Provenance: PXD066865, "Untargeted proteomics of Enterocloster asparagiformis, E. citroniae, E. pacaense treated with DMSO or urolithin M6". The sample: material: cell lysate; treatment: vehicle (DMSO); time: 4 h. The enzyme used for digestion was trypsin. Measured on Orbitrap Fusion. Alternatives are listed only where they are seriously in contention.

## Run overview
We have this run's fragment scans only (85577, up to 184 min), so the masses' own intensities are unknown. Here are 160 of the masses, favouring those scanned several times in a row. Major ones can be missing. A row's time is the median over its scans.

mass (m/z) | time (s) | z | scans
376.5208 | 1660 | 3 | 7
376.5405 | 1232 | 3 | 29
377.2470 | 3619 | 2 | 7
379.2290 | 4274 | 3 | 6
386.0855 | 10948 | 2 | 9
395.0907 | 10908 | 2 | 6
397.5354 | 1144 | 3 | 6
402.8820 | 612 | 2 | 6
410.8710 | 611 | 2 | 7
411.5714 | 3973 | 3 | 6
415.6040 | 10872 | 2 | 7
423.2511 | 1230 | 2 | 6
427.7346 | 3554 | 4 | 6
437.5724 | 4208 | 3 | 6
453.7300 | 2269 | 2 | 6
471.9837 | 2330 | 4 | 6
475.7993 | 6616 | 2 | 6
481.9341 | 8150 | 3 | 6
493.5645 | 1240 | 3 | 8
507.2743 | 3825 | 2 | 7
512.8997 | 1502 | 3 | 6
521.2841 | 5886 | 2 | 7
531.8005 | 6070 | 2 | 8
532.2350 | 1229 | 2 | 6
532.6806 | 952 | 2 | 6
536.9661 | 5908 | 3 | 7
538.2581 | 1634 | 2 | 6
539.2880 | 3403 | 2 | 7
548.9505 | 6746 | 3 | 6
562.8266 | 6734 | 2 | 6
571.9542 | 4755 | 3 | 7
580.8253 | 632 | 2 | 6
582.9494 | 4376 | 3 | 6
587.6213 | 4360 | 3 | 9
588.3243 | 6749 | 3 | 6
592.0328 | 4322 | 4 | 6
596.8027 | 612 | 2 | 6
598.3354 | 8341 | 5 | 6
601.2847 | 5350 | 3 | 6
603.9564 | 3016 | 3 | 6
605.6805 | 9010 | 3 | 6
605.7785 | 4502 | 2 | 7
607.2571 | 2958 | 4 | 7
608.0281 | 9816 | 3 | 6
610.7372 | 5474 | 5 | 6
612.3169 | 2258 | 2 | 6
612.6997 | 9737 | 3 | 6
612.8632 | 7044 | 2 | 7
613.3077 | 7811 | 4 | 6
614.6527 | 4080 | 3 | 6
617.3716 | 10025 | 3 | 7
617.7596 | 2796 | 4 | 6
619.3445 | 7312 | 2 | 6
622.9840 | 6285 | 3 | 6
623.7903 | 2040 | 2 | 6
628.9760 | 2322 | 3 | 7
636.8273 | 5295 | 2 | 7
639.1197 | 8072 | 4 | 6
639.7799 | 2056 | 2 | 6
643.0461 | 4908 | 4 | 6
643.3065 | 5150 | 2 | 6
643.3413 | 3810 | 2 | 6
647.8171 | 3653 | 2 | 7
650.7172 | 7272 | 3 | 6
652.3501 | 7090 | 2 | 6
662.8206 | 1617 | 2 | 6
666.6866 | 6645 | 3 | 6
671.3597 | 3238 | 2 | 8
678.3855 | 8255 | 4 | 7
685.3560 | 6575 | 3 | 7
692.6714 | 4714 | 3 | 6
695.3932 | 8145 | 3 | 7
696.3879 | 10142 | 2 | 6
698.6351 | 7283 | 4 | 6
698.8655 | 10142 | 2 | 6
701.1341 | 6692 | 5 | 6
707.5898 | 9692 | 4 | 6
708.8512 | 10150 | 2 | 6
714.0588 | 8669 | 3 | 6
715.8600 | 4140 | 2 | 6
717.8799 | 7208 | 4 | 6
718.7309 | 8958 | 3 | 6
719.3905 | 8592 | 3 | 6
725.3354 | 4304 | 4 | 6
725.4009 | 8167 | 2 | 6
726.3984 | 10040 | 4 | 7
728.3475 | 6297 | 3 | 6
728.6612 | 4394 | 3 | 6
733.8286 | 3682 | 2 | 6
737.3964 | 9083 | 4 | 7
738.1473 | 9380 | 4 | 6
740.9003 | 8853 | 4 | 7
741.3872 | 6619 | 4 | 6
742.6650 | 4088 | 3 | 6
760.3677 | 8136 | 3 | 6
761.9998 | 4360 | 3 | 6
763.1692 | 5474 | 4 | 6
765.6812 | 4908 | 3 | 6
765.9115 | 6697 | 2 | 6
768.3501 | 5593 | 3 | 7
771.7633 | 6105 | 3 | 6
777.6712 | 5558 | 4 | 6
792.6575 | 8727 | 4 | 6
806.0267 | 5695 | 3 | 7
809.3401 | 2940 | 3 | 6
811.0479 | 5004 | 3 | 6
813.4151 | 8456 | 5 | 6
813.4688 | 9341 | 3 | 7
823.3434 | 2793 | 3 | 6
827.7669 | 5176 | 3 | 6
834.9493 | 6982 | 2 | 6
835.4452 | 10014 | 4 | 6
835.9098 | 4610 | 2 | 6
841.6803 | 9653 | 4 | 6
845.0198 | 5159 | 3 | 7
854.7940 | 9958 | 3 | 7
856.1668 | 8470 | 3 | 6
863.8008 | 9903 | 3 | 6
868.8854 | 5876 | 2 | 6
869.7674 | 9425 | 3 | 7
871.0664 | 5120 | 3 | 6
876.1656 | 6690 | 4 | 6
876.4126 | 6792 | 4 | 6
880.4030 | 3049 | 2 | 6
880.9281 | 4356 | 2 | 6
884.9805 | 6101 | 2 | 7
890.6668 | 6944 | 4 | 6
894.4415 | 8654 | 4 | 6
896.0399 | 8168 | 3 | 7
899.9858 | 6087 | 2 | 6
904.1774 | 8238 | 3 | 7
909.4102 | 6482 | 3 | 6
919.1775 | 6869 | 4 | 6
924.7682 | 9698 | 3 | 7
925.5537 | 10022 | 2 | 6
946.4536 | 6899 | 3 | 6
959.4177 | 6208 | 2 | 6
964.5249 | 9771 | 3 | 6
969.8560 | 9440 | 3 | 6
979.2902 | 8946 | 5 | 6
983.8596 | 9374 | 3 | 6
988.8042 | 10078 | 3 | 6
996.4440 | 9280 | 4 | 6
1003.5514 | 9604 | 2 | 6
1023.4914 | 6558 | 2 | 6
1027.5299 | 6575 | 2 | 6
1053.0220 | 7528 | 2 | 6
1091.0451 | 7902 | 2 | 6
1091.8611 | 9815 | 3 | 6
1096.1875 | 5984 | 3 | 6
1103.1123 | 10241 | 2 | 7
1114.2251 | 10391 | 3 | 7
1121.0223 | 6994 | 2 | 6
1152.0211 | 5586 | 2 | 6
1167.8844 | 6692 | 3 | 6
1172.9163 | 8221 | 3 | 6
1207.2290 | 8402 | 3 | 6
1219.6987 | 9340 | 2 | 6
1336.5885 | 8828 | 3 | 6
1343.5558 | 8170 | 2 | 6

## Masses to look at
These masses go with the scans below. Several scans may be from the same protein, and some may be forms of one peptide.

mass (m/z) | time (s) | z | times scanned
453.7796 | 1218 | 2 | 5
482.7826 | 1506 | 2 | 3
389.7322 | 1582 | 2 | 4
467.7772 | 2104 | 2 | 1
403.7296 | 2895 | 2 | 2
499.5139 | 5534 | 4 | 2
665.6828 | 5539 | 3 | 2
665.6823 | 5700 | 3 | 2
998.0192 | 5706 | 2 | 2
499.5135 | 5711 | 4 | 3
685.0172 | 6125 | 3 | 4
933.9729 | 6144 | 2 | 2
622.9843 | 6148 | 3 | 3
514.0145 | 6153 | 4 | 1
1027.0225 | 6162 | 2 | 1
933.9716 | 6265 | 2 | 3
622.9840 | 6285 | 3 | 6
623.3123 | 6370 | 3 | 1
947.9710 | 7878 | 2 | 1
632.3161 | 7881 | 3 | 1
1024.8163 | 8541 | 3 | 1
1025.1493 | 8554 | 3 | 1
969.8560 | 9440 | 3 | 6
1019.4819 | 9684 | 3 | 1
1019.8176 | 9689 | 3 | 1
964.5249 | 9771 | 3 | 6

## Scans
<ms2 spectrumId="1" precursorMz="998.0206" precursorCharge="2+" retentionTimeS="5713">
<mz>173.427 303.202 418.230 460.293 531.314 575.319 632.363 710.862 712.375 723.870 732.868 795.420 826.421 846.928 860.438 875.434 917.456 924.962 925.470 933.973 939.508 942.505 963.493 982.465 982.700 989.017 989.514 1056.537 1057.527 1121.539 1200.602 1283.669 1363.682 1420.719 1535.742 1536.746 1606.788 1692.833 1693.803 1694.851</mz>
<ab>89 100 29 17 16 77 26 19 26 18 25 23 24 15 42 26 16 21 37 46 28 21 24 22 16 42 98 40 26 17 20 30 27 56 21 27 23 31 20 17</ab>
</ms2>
Suggested sequence: KFIADHNINFYTIDGVK
Match probability: 99%
Peaks accounted for: 303.202 y3; 418.230 y4; 531.314 y5; 632.363 y6; 795.420 y7; 942.505 y8; 1056.537 y9; 1283.669 y11; 1420.719 y12; 710.862 y12++; 1535.742 y13; 1606.788 y14; 860.438 y15++; 933.973 y16++; 460.293 b4; 575.319 b5; 712.375 b6; 826.421 b7; 939.508 b8; 1200.602 b10; 1363.682 b11; 732.868 b12++; 1692.833 b14; 846.928 b14++; 875.434 b15++; 924.962 b16++; 925.470 y8-NH3; 723.870 b12-H2O++; 989.017 precursor-H2O++; 989.514 precursor-NH3++; 1536.746 y13 isotope

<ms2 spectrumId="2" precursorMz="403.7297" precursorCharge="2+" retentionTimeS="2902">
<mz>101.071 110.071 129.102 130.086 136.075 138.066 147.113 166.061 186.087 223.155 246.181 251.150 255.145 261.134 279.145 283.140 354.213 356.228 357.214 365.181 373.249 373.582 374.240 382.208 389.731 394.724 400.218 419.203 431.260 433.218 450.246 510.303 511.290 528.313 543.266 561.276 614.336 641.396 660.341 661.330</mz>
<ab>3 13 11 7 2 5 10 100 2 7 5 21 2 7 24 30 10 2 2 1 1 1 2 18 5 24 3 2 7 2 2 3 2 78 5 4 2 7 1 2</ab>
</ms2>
Suggested sequence: (+27.99)-HLPGQVK
Match probability: 90%
Peaks accounted for: 147.113 y1; 246.181 y2; 374.240 y3; 431.260 y4; 528.313 y5; 641.396 y6; 166.061 b1; 279.145 b2; 433.218 b4; 561.276 b5; 660.341 b6; 129.102 y1-H2O; 130.086 y1-NH3; 356.228 y3-H2O; 357.214 y3-NH3; 511.290 y5-NH3; 261.134 b2-H2O; 543.266 b5-H2O; 138.066 a1; 251.150 a2; 394.724 precursor-H2O++; 186.087 GQ internal; 283.140 PGQ internal; 382.208 PGQV internal; 101.071 imm. Q; 110.071 imm. H

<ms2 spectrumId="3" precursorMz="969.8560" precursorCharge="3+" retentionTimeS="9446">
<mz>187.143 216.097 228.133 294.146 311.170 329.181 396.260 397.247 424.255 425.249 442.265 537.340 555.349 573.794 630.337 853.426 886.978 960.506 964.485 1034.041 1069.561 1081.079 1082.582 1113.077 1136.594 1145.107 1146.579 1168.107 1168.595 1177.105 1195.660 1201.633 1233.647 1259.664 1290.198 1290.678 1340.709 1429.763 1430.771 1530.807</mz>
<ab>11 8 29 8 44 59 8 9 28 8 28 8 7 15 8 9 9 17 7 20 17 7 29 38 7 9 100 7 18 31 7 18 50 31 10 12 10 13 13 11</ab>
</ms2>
Suggested sequence: INTILQSAFFELTGIIPAEKANELM(+15.99)K
Match probability: 99%
Peaks accounted for: 294.146 y2; 1146.579 y10; 573.794 y10++; 1259.664 y11; 630.337 y11++; 1429.763 y13; 1530.807 y14; 886.978 y16++; 960.506 y17++; 1034.041 y18++; 1069.561 y19++; 1113.077 y20++; 1177.105 y21++; 1233.647 y22++; 1290.198 y23++; 1340.709 y24++; 228.133 b2; 329.181 b3; 442.265 b4; 555.349 b5; 1082.582 y10-CH4SO; 1195.660 y11-CH4SO; 1081.079 y20-CH4SO++; 1145.107 y21-CH4SO++; 1168.107 y21-H2O++; 1168.595 y21-NH3++; 311.170 b3-H2O; 424.255 b4-H2O; 537.340 b5-H2O; 216.097 NT internal; 1430.771 y13 isotope

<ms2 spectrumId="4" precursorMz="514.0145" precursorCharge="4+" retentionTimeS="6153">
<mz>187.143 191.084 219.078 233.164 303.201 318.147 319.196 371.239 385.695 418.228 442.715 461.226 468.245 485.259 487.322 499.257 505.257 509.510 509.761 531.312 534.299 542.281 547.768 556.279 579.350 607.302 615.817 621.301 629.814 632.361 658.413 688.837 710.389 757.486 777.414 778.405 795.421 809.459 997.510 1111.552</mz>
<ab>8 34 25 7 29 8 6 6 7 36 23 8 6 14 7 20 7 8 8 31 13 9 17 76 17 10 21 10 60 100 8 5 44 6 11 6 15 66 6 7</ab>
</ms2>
Against scan 1, the neutral mass is about 58.00 Da heavier. Shared peaks include scan 1's y3, y4, y5, y6 and y7. Shifted by that mass: that scan's b8 to 997.510.
Suggested sequence: K(+58.01)FIADHNINFYTIDGVK
Match probability: 65%
Peaks accounted for: 303.201 y3; 418.228 y4; 531.312 y5; 632.361 y6; 795.421 y7; 385.695 b6++; 442.715 b7++; 997.510 b8; 499.257 b8++; 1111.552 b9; 556.279 b9++; 629.814 b10++; 777.414 y7-H2O; 547.768 b9-NH3++; 621.301 b10-NH3++; 509.510 precursor-H2O++++; 509.761 precursor-NH3++++

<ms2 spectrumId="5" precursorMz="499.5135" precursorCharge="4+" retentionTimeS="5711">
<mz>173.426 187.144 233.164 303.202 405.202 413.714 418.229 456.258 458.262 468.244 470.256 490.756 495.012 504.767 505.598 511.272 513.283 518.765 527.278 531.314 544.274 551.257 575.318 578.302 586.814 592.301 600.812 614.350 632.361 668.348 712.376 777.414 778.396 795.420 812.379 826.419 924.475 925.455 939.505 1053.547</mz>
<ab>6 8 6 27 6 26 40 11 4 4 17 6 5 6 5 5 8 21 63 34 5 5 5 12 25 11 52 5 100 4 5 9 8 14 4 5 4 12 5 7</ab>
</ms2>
Same neutral mass as scan 1, at another charge and at about the same time. The peaks in common include scan 1's b6, b7, b8, y3, y4, y5, y6 and y7.
Suggested sequence: KFIADHNINFYTIDGVK
Match probability: 99%
Peaks accounted for: 303.202 y3; 418.229 y4; 531.314 y5; 632.361 y6; 795.420 y7; 575.318 b5; 712.376 b6; 826.419 b7; 413.714 b7++; 939.505 b8; 470.256 b8++; 1053.547 b9; 527.278 b9++; 600.812 b10++; 614.350 y6-H2O; 777.414 y7-H2O; 778.396 y7-NH3; 924.475 y8-H2O; 405.202 b7-NH3++; 518.765 b9-NH3++; 592.301 b10-NH3++; 495.012 precursor-H2O++++

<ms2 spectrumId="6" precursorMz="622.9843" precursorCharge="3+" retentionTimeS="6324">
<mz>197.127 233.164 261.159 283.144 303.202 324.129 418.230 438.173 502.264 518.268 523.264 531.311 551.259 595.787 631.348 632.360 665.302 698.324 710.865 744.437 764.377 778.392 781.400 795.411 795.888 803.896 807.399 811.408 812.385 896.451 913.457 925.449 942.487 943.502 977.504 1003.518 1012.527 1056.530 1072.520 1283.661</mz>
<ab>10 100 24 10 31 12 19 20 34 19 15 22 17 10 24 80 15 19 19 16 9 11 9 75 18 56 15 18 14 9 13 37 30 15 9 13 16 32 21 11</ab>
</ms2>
Against scan 5, this peptide measures about 128.09 Da lighter. The peaks in common include that scan's y3, y4, y5 and y6. Moved by the same mass: that scan's b7 to 698.324 (b6 here), b8 to 811.408 (b7 here), b9 to 925.449 (b8 here).
Suggested sequence: FIADHNINFYTIDGVK
Match probability: 99%
Peaks accounted for: 303.202 y3; 418.230 y4; 531.311 y5; 632.360 y6; 942.487 y8; 1056.530 y9; 1283.661 y11; 710.865 y12++; 803.896 y14++; 261.159 b2; 698.324 b6; 811.408 b7; 925.449 b8; 1072.520 b9; 778.392 y7-NH3; 233.164 a2; 324.129 ADH internal; 438.173 ADHN internal

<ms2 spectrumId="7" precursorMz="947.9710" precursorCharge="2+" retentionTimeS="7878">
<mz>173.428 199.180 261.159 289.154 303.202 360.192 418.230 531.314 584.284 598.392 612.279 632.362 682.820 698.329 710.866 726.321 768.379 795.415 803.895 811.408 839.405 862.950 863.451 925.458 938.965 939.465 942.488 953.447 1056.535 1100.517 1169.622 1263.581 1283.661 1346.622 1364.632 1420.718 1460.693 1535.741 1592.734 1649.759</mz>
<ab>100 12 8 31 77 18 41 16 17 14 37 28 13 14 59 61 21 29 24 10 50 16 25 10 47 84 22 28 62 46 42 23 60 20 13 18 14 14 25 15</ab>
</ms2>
Suggested sequence: (+27.99)-FIADHNINFYTIDGVK
Match probability: 35%
Peaks accounted for: 303.202 y3; 418.230 y4; 531.314 y5; 632.362 y6; 942.488 y8; 1056.535 y9; 1169.622 y10; 1283.661 y11; 1420.718 y12; 710.866 y12++; 1535.741 y13; 768.379 y13++; 803.895 y14++; 289.154 b2; 360.192 b3; 612.279 b5; 726.321 b6; 839.405 b7; 953.447 b8; 1100.517 b9; 1263.581 b10; 1364.632 b11; 682.820 b11++; 1592.734 b13; 1649.759 b14; 925.458 y8-NH3; 1346.622 b11-H2O; 1460.693 b12-NH3; 261.159 a2; 584.284 a5; 698.329 a6; 811.408 a7; 938.965 precursor-H2O++; 939.465 precursor-NH3++

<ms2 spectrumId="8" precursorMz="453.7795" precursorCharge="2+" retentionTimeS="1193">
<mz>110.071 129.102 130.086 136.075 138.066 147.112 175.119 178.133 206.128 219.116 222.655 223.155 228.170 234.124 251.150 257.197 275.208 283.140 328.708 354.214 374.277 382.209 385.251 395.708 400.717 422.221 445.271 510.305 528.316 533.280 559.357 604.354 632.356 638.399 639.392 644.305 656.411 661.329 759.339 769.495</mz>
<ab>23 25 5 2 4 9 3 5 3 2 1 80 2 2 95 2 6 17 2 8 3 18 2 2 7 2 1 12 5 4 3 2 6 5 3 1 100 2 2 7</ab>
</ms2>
Suggested sequence: HLPGQVKK
Match probability: 99%
Peaks accounted for: 147.112 y1; 275.208 y2; 374.277 y3; 559.357 y5; 656.411 y6; 328.708 y6++; 769.495 y7; 385.251 y7++; 251.150 b2; 533.280 b5; 632.356 b6; 129.102 y1-H2O; 130.086 y1-NH3; 257.197 y2-H2O; 223.155 a2; 604.354 a6; 445.271 precursor-NH3++; 228.170 VK internal; 283.140 PGQ internal; 382.209 PGQV internal; 510.305 PGQVK internal; 110.071 imm. H

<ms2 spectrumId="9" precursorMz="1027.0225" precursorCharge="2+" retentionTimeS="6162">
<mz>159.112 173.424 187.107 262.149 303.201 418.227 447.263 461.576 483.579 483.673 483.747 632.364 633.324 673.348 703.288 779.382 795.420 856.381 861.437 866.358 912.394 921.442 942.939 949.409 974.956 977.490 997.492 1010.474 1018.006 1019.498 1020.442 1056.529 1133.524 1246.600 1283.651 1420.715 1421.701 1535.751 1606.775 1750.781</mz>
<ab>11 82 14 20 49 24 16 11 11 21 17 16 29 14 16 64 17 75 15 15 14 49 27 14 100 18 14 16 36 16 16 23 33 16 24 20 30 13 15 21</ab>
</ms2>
Against scan 1, this peptide measures about 58.00 Da heavier. The peaks in common include that scan's y4, y6, y7, y9, y11, y12, y13 and y14. Shifted by that mass: scan 1's b5 to 633.324, b8 to 997.492, b11 to 1421.701.
Suggested sequence: K(+58.01)FIADHNINFYTIDGVK
Match probability: 75%
Peaks accounted for: 303.201 y3; 418.227 y4; 632.364 y6; 795.420 y7; 1056.529 y9; 1283.651 y11; 1420.715 y12; 1535.751 y13; 1606.775 y14; 447.263 b3; 633.324 b5; 997.492 b8; 1421.701 b11; 159.112 a1; 1018.006 precursor-H2O++

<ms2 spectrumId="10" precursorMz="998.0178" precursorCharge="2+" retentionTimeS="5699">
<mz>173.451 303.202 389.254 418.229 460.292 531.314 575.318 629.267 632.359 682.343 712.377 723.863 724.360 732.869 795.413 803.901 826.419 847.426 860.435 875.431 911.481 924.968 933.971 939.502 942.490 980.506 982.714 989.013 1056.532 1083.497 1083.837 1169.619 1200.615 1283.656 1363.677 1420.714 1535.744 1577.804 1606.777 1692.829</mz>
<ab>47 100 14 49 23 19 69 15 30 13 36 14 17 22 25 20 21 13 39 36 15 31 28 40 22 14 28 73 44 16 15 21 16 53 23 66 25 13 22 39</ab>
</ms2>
The same neutral mass as scan 5, in a different charge state and at about the same time. Shared peaks include that scan's b5, b6, b7, b8, y3, y4, y5 and y6.
Suggested sequence: KFIADHNINFYTIDGVK
Match probability: 99%
Peaks accounted for: 303.202 y3; 418.229 y4; 531.314 y5; 632.359 y6; 942.490 y8; 1056.532 y9; 1169.619 y10; 1283.656 y11; 1420.714 y12; 1535.744 y13; 1606.777 y14; 803.901 y14++; 860.435 y15++; 933.971 y16++; 389.254 b3; 460.292 b4; 575.318 b5; 712.377 b6; 826.419 b7; 939.502 b8; 1200.615 b10; 1363.677 b11; 682.343 b11++; 732.869 b12++; 1577.804 b13; 1692.829 b14; 875.431 b15++; 924.968 b16++; 723.863 b12-H2O++; 724.360 b12-NH3++; 989.013 precursor-H2O++

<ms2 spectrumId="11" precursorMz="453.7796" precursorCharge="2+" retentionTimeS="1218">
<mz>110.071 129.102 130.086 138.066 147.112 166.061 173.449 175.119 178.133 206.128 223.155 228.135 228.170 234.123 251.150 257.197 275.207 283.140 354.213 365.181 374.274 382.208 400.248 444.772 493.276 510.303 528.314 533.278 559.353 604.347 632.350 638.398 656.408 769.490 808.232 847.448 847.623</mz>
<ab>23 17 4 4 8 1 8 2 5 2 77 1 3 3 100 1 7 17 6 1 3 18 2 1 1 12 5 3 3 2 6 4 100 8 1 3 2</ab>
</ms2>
Same precursor as scan 8 and at about the same time. Recurring here: scan 8's b5, b6, y1, y2, y3, y5, y6 and y7.
Suggested sequence: HLPGQVKK
Match probability: 99%
Peaks accounted for: 147.112 y1; 275.207 y2; 374.274 y3; 559.353 y5; 656.408 y6; 769.490 y7; 251.150 b2; 533.278 b5; 632.350 b6; 129.102 y1-H2O; 130.086 y1-NH3; 257.197 y2-H2O; 223.155 a2; 444.772 precursor-H2O++; 228.135 QV internal; 228.170 VK internal; 283.140 PGQ internal; 382.208 PGQV internal; 510.303 PGQVK internal; 110.071 imm. H

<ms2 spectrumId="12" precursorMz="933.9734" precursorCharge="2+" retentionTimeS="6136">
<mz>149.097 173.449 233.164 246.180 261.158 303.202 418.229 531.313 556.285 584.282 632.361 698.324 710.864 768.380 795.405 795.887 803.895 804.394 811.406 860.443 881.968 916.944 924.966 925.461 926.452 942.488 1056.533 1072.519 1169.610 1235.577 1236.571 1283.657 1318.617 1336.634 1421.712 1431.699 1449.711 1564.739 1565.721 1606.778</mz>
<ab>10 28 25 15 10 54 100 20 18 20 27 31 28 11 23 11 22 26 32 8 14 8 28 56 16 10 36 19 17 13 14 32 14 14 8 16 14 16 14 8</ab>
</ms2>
Same neutral mass as scan 6, at another charge, but 3 min earlier. The peaks in common include scan 6's y4, y5, y6, y8, y9, y11, y12++ and y14++.
Suggested sequence: FIADHNINFYTIDGVK
Match probability: 99%
Peaks accounted for: 246.180 y2; 303.202 y3; 418.229 y4; 531.313 y5; 632.361 y6; 942.488 y8; 1056.533 y9; 1169.610 y10; 1283.657 y11; 710.864 y12++; 768.380 y13++; 1606.778 y14; 803.895 y14++; 860.443 y15++; 261.158 b2; 584.282 b5; 698.324 b6; 811.406 b7; 925.461 b8; 1072.519 b9; 1235.577 b10; 1336.634 b11; 1449.711 b12; 1564.739 b13; 1318.617 b11-H2O; 1431.699 b12-H2O; 233.164 a2; 556.285 a5; 1421.712 a12; 924.966 precursor-H2O++; 804.394 y14++ isotope; 1236.571 b10 isotope

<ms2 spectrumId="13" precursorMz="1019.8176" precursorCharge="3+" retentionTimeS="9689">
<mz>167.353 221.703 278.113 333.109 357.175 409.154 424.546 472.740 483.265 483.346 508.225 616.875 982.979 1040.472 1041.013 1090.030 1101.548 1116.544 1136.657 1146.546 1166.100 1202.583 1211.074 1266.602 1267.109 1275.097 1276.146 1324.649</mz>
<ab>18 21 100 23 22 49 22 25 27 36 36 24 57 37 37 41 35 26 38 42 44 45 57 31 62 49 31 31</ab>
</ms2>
Suggested sequence: YNMVQELVDGGTFLLNC[+58.0055]PWDKEGLEK as its M+1 isotope
Match probability: 90%
Peaks accounted for: 1101.548 y9; 982.979 y17++; 1040.472 y18++; 1090.030 y19++; 1146.546 y20++; 1211.074 y21++; 1275.097 y22++; 1324.649 y23++; 278.113 b2; 409.154 b3; 508.225 b4; 1202.583 y21-NH3++; 1266.602 y22-NH3++; 357.175 VQE internal; 1267.109 y22-NH3++ isotope

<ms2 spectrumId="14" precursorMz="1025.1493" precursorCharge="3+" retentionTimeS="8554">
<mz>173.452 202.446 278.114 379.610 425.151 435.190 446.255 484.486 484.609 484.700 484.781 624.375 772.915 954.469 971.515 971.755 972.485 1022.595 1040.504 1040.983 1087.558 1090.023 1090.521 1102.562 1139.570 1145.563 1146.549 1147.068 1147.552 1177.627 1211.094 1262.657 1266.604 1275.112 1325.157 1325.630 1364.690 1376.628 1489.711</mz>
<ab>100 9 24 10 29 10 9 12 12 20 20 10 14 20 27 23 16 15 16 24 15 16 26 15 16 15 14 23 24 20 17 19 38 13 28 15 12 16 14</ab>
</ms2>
Suggested sequence: YNM[+15.9949]VQELVDGGTFLLNC[+58.0055]PWDKEGLEK as its M+1 isotope
Match probability: 90%
Peaks accounted for: 446.255 y4; 1376.628 y11; 1489.711 y12; 954.469 y16++; 1040.504 y18++; 1090.023 y19++; 1146.549 y20++; 1211.094 y21++; 1275.112 y22++; 278.114 b2; 425.151 b3; 1266.604 y22-NH3++; 1090.521 y19++ isotope

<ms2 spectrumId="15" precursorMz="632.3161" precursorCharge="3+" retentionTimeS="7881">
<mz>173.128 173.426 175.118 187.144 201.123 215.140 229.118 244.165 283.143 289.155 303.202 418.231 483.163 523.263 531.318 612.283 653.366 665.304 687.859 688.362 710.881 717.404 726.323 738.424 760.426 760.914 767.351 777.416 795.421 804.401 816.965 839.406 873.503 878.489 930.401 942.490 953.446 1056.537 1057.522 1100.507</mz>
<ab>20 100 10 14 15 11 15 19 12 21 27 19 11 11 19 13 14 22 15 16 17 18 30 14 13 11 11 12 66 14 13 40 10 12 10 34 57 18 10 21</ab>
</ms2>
Compared with scan 12, the neutral mass is about 27.99 Da heavier. Recurring here: that scan's y3, y4, y5, y8 and y9. Shifted by that mass: that scan's b2 to 289.155, b5 to 612.283, b6 to 726.323, b7 to 839.406, b8 to 953.446.
Suggested sequence: (+27.99)-FIADHNINFYTIDGVK
Match probability: 85%
Peaks accounted for: 303.202 y3; 418.231 y4; 531.318 y5; 795.421 y7; 942.490 y8; 1056.537 y9; 289.155 b2; 612.283 b5; 726.323 b6; 839.406 b7; 953.446 b8; 1100.507 b9; 777.416 y7-H2O; 187.144 TI-CO internal; 201.123 ID-CO internal; 215.140 TI internal; 229.118 ID internal

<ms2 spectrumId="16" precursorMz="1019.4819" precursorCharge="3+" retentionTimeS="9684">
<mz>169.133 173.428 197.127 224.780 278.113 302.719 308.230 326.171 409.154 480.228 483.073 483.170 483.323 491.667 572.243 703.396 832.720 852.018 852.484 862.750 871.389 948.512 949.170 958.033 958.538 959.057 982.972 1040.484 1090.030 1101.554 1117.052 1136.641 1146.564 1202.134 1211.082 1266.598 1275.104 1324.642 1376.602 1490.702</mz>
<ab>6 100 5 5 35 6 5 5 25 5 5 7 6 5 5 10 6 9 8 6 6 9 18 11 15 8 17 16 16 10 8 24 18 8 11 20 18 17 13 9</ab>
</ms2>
Suggested sequence: YNMVQELVDGGTFLLNC[+58.0055]PWDKEGLEK
Match probability: 90%
Peaks accounted for: 703.396 y6; 1101.554 y9; 1376.602 y11; 982.972 y17++; 1040.484 y18++; 1146.564 y20++; 1211.082 y21++; 1275.104 y22++; 1324.642 y23++; 278.113 b2; 409.154 b3; 1266.598 y22-NH3++

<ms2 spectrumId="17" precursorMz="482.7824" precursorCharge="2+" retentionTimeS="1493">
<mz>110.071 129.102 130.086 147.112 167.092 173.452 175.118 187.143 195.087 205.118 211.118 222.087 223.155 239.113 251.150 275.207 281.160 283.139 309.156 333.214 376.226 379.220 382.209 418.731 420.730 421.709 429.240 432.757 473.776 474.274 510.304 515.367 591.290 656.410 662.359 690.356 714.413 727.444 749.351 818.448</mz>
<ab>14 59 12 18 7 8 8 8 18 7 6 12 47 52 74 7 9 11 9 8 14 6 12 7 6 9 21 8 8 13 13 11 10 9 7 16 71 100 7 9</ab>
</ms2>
Suggested sequence: unknown

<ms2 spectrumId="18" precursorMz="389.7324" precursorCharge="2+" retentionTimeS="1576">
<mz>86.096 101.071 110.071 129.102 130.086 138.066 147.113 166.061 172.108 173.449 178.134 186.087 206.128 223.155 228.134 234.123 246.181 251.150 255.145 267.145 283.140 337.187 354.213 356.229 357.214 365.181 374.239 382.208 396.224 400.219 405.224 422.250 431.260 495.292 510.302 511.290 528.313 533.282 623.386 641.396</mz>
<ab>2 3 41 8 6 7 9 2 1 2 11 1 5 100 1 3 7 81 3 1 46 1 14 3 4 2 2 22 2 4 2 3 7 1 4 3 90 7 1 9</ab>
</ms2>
Against scan 2, this peptide measures about 27.99 Da lighter. The peaks in common include scan 2's y1, y2, y3, y4, y5 and y6. Shifted by that mass: that scan's b2 to 251.150, b4 to 405.224, b5 to 533.282.
Suggested sequence: HLPGQVK
Match probability: 99%
Peaks accounted for: 147.113 y1; 246.181 y2; 374.239 y3; 431.260 y4; 528.313 y5; 641.396 y6; 251.150 b2; 405.224 b4; 533.282 b5; 267.145 b5++; 129.102 y1-H2O; 130.086 y1-NH3; 356.229 y3-H2O; 357.214 y3-NH3; 511.290 y5-NH3; 223.155 a2; 186.087 GQ internal; 228.134 QV internal; 283.140 PGQ internal; 382.208 PGQV internal; 396.224 LPGQ internal; 86.096 imm. L/I; 101.071 imm. Q; 110.071 imm. H

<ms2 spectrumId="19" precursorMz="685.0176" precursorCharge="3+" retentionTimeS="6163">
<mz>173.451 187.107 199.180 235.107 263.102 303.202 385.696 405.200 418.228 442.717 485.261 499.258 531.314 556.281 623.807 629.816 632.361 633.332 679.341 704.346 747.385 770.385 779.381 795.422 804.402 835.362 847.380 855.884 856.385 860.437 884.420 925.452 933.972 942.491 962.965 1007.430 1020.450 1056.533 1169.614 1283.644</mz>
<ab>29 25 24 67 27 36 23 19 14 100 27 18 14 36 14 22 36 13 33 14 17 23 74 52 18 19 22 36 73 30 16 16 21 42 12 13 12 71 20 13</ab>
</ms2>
Relative to scan 1, this peptide measures about 58.00 Da heavier. Shared peaks include scan 1's y5, y6, y7, y8, y9, y11, y15++ and y16++. Moved by the same mass: scan 1's b5 to 633.332, b6 to 770.385, b7 to 884.420.
Suggested sequence: K(+58.01)FIADHNINFYTIDGVK
Match probability: 75%
Peaks accounted for: 303.202 y3; 418.228 y4; 531.314 y5; 632.361 y6; 795.422 y7; 942.491 y8; 1056.533 y9; 1169.614 y10; 1283.644 y11; 860.437 y15++; 933.972 y16++; 633.332 b5; 770.385 b6; 385.696 b6++; 884.420 b7; 442.717 b7++; 499.258 b8++; 556.281 b9++; 629.816 b10++; 925.452 y8-NH3; 679.341 precursor-NH3+++

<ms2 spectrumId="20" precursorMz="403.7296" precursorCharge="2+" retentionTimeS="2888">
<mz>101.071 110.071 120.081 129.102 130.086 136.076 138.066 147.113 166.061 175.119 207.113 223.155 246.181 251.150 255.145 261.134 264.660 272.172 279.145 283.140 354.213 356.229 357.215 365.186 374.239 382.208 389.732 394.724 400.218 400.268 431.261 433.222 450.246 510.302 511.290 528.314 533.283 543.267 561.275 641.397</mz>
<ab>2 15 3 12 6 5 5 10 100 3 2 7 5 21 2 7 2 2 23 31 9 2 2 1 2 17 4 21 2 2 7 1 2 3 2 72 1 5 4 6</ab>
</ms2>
Same precursor as scan 2 and at about the same time. The peaks in common include scan 2's b4, b5, y1, y2, y3, y4, y5 and y6.
Suggested sequence: (+27.99)-HLPGQVK
Match probability: 90%
Peaks accounted for: 147.113 y1; 246.181 y2; 374.239 y3; 431.261 y4; 528.314 y5; 264.660 y5++; 641.397 y6; 166.061 b1; 279.145 b2; 433.222 b4; 561.275 b5; 129.102 y1-H2O; 130.086 y1-NH3; 356.229 y3-H2O; 357.215 y3-NH3; 511.290 y5-NH3; 261.134 b2-H2O; 543.267 b5-H2O; 138.066 a1; 251.150 a2; 533.283 a5; 394.724 precursor-H2O++; 283.140 PGQ internal; 382.208 PGQV internal; 101.071 imm. Q; 110.071 imm. H

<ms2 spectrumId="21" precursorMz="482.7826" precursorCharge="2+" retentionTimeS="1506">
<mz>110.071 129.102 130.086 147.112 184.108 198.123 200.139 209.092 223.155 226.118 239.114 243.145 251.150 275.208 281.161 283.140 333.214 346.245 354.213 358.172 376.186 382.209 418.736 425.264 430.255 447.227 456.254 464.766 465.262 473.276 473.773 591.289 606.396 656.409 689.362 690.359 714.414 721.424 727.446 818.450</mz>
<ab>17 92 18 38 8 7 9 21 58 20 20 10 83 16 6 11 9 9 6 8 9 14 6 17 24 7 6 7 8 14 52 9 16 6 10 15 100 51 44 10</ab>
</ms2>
Suggested sequence: unidentified

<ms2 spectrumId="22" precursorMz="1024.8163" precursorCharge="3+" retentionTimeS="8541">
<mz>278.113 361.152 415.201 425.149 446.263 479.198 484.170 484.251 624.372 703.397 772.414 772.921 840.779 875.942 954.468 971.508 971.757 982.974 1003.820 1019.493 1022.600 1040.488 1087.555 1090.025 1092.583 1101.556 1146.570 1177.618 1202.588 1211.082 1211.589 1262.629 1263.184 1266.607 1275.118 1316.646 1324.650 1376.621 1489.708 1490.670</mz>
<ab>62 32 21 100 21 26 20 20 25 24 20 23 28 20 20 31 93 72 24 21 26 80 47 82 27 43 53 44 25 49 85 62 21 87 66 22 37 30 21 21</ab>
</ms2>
Relative to scan 16, this peptide measures about 16.00 Da heavier. Shared peaks include that scan's y9, y11, y17++, y18++, y20++, y21++, y22++ and y23++. Shifted by that mass: that scan's b3 to 425.149.
Suggested sequence: YNM[+15.9949]VQELVDGGTFLLNC[+58.0055]PWDKEGLEK
Match probability: 90%
Peaks accounted for: 446.263 y4; 703.397 y6; 1101.556 y9; 1376.621 y11; 1489.708 y12; 954.468 y16++; 982.974 y17++; 1040.488 y18++; 1090.025 y19++; 1146.570 y20++; 1211.082 y21++; 1275.118 y22++; 1324.650 y23++; 278.113 b2; 425.149 b3; 1202.588 y21-NH3++; 1266.607 y22-NH3++; 361.152 b3-CH4SO; 1211.589 y21++ isotope

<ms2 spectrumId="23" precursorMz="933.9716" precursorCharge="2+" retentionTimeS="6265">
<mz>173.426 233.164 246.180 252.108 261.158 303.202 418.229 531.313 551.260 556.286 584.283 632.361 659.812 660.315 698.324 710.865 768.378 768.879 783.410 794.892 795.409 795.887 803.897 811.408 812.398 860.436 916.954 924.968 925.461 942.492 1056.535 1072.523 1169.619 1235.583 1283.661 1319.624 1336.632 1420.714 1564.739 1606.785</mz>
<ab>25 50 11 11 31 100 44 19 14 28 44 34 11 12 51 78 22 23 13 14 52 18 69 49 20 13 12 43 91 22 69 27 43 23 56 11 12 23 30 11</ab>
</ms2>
The same neutral mass as scan 6, at another charge. Shared peaks include that scan's y4, y5, y6, y8, y9, y11, y12++ and y14++.
Suggested sequence: FIADHNINFYTIDGVK
Match probability: 99%
Peaks accounted for: 246.180 y2; 303.202 y3; 418.229 y4; 531.313 y5; 632.361 y6; 942.492 y8; 1056.535 y9; 1169.619 y10; 1283.661 y11; 1420.714 y12; 710.865 y12++; 768.378 y13++; 1606.785 y14; 803.897 y14++; 860.436 y15++; 261.158 b2; 584.283 b5; 698.324 b6; 811.408 b7; 1072.523 b9; 1235.583 b10; 1336.632 b11; 1564.739 b13; 794.892 y14-H2O++; 659.812 b11-H2O++; 233.164 a2; 556.286 a5; 783.410 a7; 924.968 precursor-H2O++; 252.108 HN internal; 660.315 b11-H2O++ isotope; 768.879 y13++ isotope; 925.461 precursor-H2O++ isotope

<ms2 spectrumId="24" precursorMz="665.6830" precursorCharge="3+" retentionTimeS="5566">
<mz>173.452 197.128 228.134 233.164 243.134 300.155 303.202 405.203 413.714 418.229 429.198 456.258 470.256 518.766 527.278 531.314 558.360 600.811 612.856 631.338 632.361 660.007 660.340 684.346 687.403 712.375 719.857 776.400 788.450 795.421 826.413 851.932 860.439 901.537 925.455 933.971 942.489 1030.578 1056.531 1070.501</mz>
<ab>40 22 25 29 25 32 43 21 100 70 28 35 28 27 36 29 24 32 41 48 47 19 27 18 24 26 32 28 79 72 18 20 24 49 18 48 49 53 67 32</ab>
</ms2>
Same neutral mass as scan 1, at another charge, but 2 min earlier. Recurring here: that scan's y4, y5, y6, y7, y8, y9, y15++ and y16++.
Suggested sequence: KFIADHNINFYTIDGVK
Match probability: 99%
Peaks accounted for: 303.202 y3; 418.229 y4; 531.314 y5; 632.361 y6; 795.421 y7; 942.489 y8; 1056.531 y9; 860.439 y15++; 933.971 y16++; 712.375 b6; 826.413 b7; 413.714 b7++; 470.256 b8++; 527.278 b9++; 600.811 b10++; 851.932 y15-NH3++; 405.203 b7-NH3++; 518.766 b9-NH3++; 660.007 precursor-NH3+++; 228.134 NI internal; 660.340 precursor-NH3+++ isotope
Likely co-fragmented peptide: GEIEITEGVIAAK, charge 2, m/z 665.37; its peaks: 300.155 b3; 429.198 b4; 558.360 y6; 687.403 y7; 788.450 y8; 901.537 y9; 1030.578 y10

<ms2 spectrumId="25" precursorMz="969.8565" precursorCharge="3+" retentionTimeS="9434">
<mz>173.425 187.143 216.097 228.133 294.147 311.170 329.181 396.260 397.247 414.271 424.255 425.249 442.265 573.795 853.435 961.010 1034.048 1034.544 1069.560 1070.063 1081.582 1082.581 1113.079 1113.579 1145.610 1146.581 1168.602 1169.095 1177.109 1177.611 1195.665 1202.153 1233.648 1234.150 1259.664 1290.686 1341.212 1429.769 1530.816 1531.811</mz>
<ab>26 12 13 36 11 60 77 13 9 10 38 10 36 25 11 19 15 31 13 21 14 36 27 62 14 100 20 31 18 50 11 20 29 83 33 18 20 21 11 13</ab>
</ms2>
Same precursor as scan 3 and at about the same time. Shared peaks include that scan's y11, y13, y14, y18++, y19++, y20++, y21++ and y22++.
Suggested sequence: INTILQSAFFELTGIIPAEKANELM(+15.99)K
Match probability: 90%
Peaks accounted for: 294.147 y2; 1146.581 y10; 573.795 y10++; 1259.664 y11; 1429.769 y13; 1530.816 y14; 1034.048 y18++; 1069.560 y19++; 1113.079 y20++; 1177.109 y21++; 1233.648 y22++; 228.133 b2; 329.181 b3; 442.265 b4; 1082.581 y10-CH4SO; 1195.665 y11-CH4SO; 1168.602 y21-NH3++; 311.170 b3-H2O; 424.255 b4-H2O; 414.271 a4; 216.097 NT internal; 1034.544 y18++ isotope; 1070.063 y19++ isotope; 1113.579 y20++ isotope; 1169.095 y21-NH3++ isotope; 1531.811 y14 isotope

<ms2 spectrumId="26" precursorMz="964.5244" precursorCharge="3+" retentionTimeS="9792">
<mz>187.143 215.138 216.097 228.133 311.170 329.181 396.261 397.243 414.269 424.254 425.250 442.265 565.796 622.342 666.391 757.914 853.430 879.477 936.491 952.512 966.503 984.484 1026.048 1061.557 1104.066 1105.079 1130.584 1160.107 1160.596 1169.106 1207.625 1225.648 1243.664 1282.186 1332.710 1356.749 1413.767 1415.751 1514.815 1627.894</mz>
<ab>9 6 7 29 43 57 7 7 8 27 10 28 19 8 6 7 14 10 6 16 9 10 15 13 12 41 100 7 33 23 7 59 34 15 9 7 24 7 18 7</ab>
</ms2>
Against scan 3, the neutral mass is about 15.99 Da lighter. Recurring here: scan 3's b2, b3 and b4. Shifted by that mass, divided by the ion's charge: that scan's y10 to 1130.584, y10++ to 565.796, y11 to 1243.664, y11++ to 622.342, y13 to 1413.767.
Suggested sequence: INTILQSAFFELTGIIPAEKANELMK
Match probability: 99%
Peaks accounted for: 1130.584 y10; 565.796 y10++; 1243.664 y11; 622.342 y11++; 1356.749 y12; 1413.767 y13; 1514.815 y14; 757.914 y14++; 1627.894 y15; 952.512 y17++; 1026.048 y18++; 1061.557 y19++; 1105.079 y20++; 1169.106 y21++; 1225.648 y22++; 1282.186 y23++; 1332.710 y24++; 228.133 b2; 329.181 b3; 442.265 b4; 1160.107 y21-H2O++; 1160.596 y21-NH3++; 311.170 b3-H2O; 424.254 b4-H2O; 414.269 a4; 187.143 TI-CO internal; 215.138 TI internal; 216.097 NT internal

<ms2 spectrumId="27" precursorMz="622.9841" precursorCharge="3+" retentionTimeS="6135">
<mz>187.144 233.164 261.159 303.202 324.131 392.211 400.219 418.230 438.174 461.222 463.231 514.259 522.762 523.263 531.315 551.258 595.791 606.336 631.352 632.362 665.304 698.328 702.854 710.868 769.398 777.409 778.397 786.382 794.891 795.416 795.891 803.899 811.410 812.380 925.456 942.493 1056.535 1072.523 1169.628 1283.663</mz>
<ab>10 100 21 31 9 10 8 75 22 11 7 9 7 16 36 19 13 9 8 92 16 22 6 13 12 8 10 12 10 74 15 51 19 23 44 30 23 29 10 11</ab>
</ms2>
Same precursor as scan 6, but 3 min earlier. The peaks in common include that scan's y4, y5, y6, y8, y9, y11, y12++ and y14++.
Suggested sequence: FIADHNINFYTIDGVK
Match probability: 99%
Peaks accounted for: 303.202 y3; 418.230 y4; 531.315 y5; 632.362 y6; 795.416 y7; 942.493 y8; 1056.535 y9; 1169.628 y10; 1283.663 y11; 710.868 y12++; 803.899 y14++; 261.159 b2; 698.328 b6; 811.410 b7; 925.456 b8; 463.231 b8++; 1072.523 b9; 400.219 y4-H2O; 777.409 y7-H2O; 778.397 y7-NH3; 794.891 y14-H2O++; 233.164 a2; 324.131 ADH internal; 438.174 ADHN internal

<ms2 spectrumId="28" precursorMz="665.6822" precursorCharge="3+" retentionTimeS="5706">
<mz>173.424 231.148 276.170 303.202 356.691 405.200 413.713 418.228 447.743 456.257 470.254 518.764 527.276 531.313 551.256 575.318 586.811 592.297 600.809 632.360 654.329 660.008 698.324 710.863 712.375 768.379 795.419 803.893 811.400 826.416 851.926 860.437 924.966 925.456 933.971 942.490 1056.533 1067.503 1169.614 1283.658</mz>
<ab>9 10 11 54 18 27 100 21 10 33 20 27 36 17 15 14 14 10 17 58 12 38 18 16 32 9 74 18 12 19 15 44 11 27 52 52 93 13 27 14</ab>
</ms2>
Same neutral mass as scan 5, in a different charge state and at about the same time. The peaks in common include scan 5's b8++, b9++, b10++, y3, y4, y5, y6 and y7.
Suggested sequence: KFIADHNINFYTIDGVK
Match probability: 99%
Peaks accounted for: 303.202 y3; 418.228 y4; 531.313 y5; 632.360 y6; 795.419 y7; 942.490 y8; 1056.533 y9; 1169.614 y10; 1283.658 y11; 710.863 y12++; 768.379 y13++; 803.893 y14++; 860.437 y15++; 933.971 y16++; 276.170 b2; 575.318 b5; 712.375 b6; 356.691 b6++; 826.416 b7; 413.713 b7++; 470.254 b8++; 527.276 b9++; 600.809 b10++; 924.966 b16++; 925.456 y8-NH3; 851.926 y15-NH3++; 405.200 b7-NH3++; 518.764 b9-NH3++; 592.297 b10-NH3++; 660.008 precursor-NH3+++

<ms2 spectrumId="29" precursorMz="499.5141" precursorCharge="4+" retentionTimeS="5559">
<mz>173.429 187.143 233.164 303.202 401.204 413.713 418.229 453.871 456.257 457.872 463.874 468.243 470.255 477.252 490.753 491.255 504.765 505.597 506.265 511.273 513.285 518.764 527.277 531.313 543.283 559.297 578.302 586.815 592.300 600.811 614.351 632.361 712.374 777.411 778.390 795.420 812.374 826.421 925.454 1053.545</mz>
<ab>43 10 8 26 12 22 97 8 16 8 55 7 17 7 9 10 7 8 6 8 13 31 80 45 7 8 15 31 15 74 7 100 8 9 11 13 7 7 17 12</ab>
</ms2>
The same neutral mass as scan 24, at another charge and at about the same time. Recurring here: scan 24's b8++, b9++, b10++, y3, y4, y5, y6 and y7.
Suggested sequence: KFIADHNINFYTIDGVK
Match probability: 99%
Peaks accounted for: 303.202 y3; 418.229 y4; 531.313 y5; 632.361 y6; 795.420 y7; 712.374 b6; 826.421 b7; 413.713 b7++; 470.255 b8++; 1053.545 b9; 527.277 b9++; 600.811 b10++; 401.204 y4-NH3; 614.351 y6-H2O; 777.411 y7-H2O; 778.390 y7-NH3; 518.764 b9-NH3++; 592.300 b10-NH3++

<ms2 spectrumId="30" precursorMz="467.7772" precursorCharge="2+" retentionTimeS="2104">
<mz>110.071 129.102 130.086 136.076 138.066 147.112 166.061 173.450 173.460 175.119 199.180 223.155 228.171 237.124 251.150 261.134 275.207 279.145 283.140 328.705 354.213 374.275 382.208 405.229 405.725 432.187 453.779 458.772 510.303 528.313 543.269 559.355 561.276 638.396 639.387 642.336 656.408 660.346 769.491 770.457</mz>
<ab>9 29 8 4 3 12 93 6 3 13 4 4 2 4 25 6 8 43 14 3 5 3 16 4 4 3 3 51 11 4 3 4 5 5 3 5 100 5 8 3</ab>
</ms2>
Compared with scan 11, the neutral mass is about 28.00 Da heavier. The peaks in common include that scan's y1, y2, y3, y5, y6 and y7. Moved by the same mass: that scan's b2 to 279.145, b5 to 561.276, b6 to 660.346.
Suggested sequence: (+27.99)-HLPGQVKK
Match probability: 85%
Peaks accounted for: 147.112 y1; 275.207 y2; 374.275 y3; 559.355 y5; 656.408 y6; 328.705 y6++; 769.491 y7; 166.061 b1; 279.145 b2; 561.276 b5; 660.346 b6; 129.102 y1-H2O; 130.086 y1-NH3; 639.387 y6-NH3; 261.134 b2-H2O; 543.269 b5-H2O; 642.336 b6-H2O; 138.066 a1; 251.150 a2; 458.772 precursor-H2O++; 228.171 VK internal; 283.140 PGQ internal; 382.208 PGQV internal; 510.303 PGQVK internal; 110.071 imm. H

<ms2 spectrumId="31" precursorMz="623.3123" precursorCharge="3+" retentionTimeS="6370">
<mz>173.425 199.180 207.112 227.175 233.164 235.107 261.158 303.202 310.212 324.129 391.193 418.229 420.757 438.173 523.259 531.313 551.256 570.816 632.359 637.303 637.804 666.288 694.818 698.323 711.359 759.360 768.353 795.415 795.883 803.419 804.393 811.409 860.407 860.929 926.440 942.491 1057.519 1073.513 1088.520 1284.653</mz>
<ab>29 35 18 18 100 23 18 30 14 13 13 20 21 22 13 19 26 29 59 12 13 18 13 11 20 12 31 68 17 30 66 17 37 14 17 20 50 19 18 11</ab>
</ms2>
Compared with scan 12, this peptide measures about 0.98 Da heavier. Recurring here: that scan's b2, b6, b7, y3, y4, y5, y6 and y8. Moved by the same mass, divided by the ion's charge: that scan's b8 to 926.440, b9 to 1073.513, y9 to 1057.519, y11 to 1284.653, y12++ to 711.359.
Suggested sequence: FIADHNIN(+0.98)FYTIDGVK
Match probability: 99%
Peaks accounted for: 303.202 y3; 418.229 y4; 531.313 y5; 632.359 y6; 795.415 y7; 942.491 y8; 1057.519 y9; 1284.653 y11; 711.359 y12++; 804.393 y14++; 860.929 y15++; 261.158 b2; 698.323 b6; 811.409 b7; 926.440 b8; 1073.513 b9; 795.883 y14-NH3++; 233.164 a2; 324.129 ADH internal; 438.173 ADHN internal

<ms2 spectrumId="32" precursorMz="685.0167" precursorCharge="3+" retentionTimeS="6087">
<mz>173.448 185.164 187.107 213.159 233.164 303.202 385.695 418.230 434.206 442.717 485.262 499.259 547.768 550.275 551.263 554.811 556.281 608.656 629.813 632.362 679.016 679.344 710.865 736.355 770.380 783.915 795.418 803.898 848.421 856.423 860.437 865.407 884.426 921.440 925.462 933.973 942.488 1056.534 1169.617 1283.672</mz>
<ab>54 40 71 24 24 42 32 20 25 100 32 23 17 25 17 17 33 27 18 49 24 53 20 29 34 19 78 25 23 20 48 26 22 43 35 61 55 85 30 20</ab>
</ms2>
Against scan 29, the neutral mass is about 58.00 Da heavier. The peaks in common include scan 29's y3, y4, y6 and y7. Shifted by that mass, divided by the ion's charge: that scan's b6 to 770.380, b7 to 884.426, b7++ to 442.717, b8++ to 499.259, b9++ to 556.281.
Suggested sequence: K(+58.01)FIADHNINFYTIDGVK
Match probability: 75%
Peaks accounted for: 303.202 y3; 418.230 y4; 632.362 y6; 795.418 y7; 942.488 y8; 1056.534 y9; 1169.617 y10; 1283.672 y11; 710.865 y12++; 803.898 y14++; 860.437 y15++; 933.973 y16++; 770.380 b6; 385.695 b6++; 884.426 b7; 442.717 b7++; 499.259 b8++; 556.281 b9++; 629.813 b10++; 925.462 y8-NH3; 434.206 b7-NH3++; 547.768 b9-NH3++; 679.016 precursor-H2O+++; 679.344 precursor-NH3+++

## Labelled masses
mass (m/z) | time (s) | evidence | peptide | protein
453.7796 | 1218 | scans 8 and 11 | HLPGQVKK | nifJ
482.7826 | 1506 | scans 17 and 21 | no label | -
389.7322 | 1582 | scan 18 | HLPGQVK | nifJ
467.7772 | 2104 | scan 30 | (+27.99)-HLPGQVKK | nifJ
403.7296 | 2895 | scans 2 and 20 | (+27.99)-HLPGQVK | nifJ
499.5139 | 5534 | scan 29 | KFIADHNINFYTIDGVK | nifJ
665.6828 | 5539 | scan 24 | KFIADHNINFYTIDGVK | nifJ
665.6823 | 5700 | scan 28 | KFIADHNINFYTIDGVK | nifJ
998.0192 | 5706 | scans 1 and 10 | KFIADHNINFYTIDGVK | nifJ
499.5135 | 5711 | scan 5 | KFIADHNINFYTIDGVK | nifJ
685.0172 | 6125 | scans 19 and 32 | K(+58.01)FIADHNINFYTIDGVK (uncertain) | nifJ, if the peptide is right
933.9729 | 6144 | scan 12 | FIADHNINFYTIDGVK | nifJ
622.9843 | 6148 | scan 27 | FIADHNINFYTIDGVK | nifJ
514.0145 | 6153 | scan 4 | K(+58.01)FIADHNINFYTIDGVK (uncertain) | nifJ, if the peptide is right
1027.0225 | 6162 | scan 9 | K(+58.01)FIADHNINFYTIDGVK (uncertain) | nifJ, if the peptide is right
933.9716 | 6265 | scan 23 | FIADHNINFYTIDGVK | nifJ
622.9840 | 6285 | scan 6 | FIADHNINFYTIDGVK | nifJ
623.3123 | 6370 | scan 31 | FIADHNIN(+0.98)FYTIDGVK | nifJ
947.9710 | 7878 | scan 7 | (+27.99)-FIADHNINFYTIDGVK (only a guess) | nifJ, if the peptide is right
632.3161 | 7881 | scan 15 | (+27.99)-FIADHNINFYTIDGVK | nifJ
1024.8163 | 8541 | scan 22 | YNM[+15.9949]VQELVDGGTFLLNC[+58.0055]PWDKEGLEK | nifJ
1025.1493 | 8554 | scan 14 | YNM[+15.9949]VQELVDGGTFLLNC[+58.0055]PWDKEGLEK as its M+1 isotope | nifJ
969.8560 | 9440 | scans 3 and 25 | INTILQSAFFELTGIIPAEKANELM(+15.99)K | nifJ
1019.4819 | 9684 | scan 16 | YNMVQELVDGGTFLLNC[+58.0055]PWDKEGLEK | nifJ
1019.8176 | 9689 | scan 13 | YNMVQELVDGGTFLLNC[+58.0055]PWDKEGLEK as its M+1 isotope | nifJ
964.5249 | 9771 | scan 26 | INTILQSAFFELTGIIPAEKANELMK | nifJ

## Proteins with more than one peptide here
- Scans 1, 2, 3, 5, 6, 8, 10, 11, 12, 13, 14, 15, 16, 18, 20, 22, 23, 24, 25, 26, 27, 28, 29, 30 and 31: 6 peptides of Pyruvate:ferredoxin oxidoreductase (nifJ, A0A3E2VL12, Enterocloster citroniae). These scans cover residues 494-543 and 555-580 of its 1178 residues. Scans 4, 7, 9, 19 and 32 may belong here too.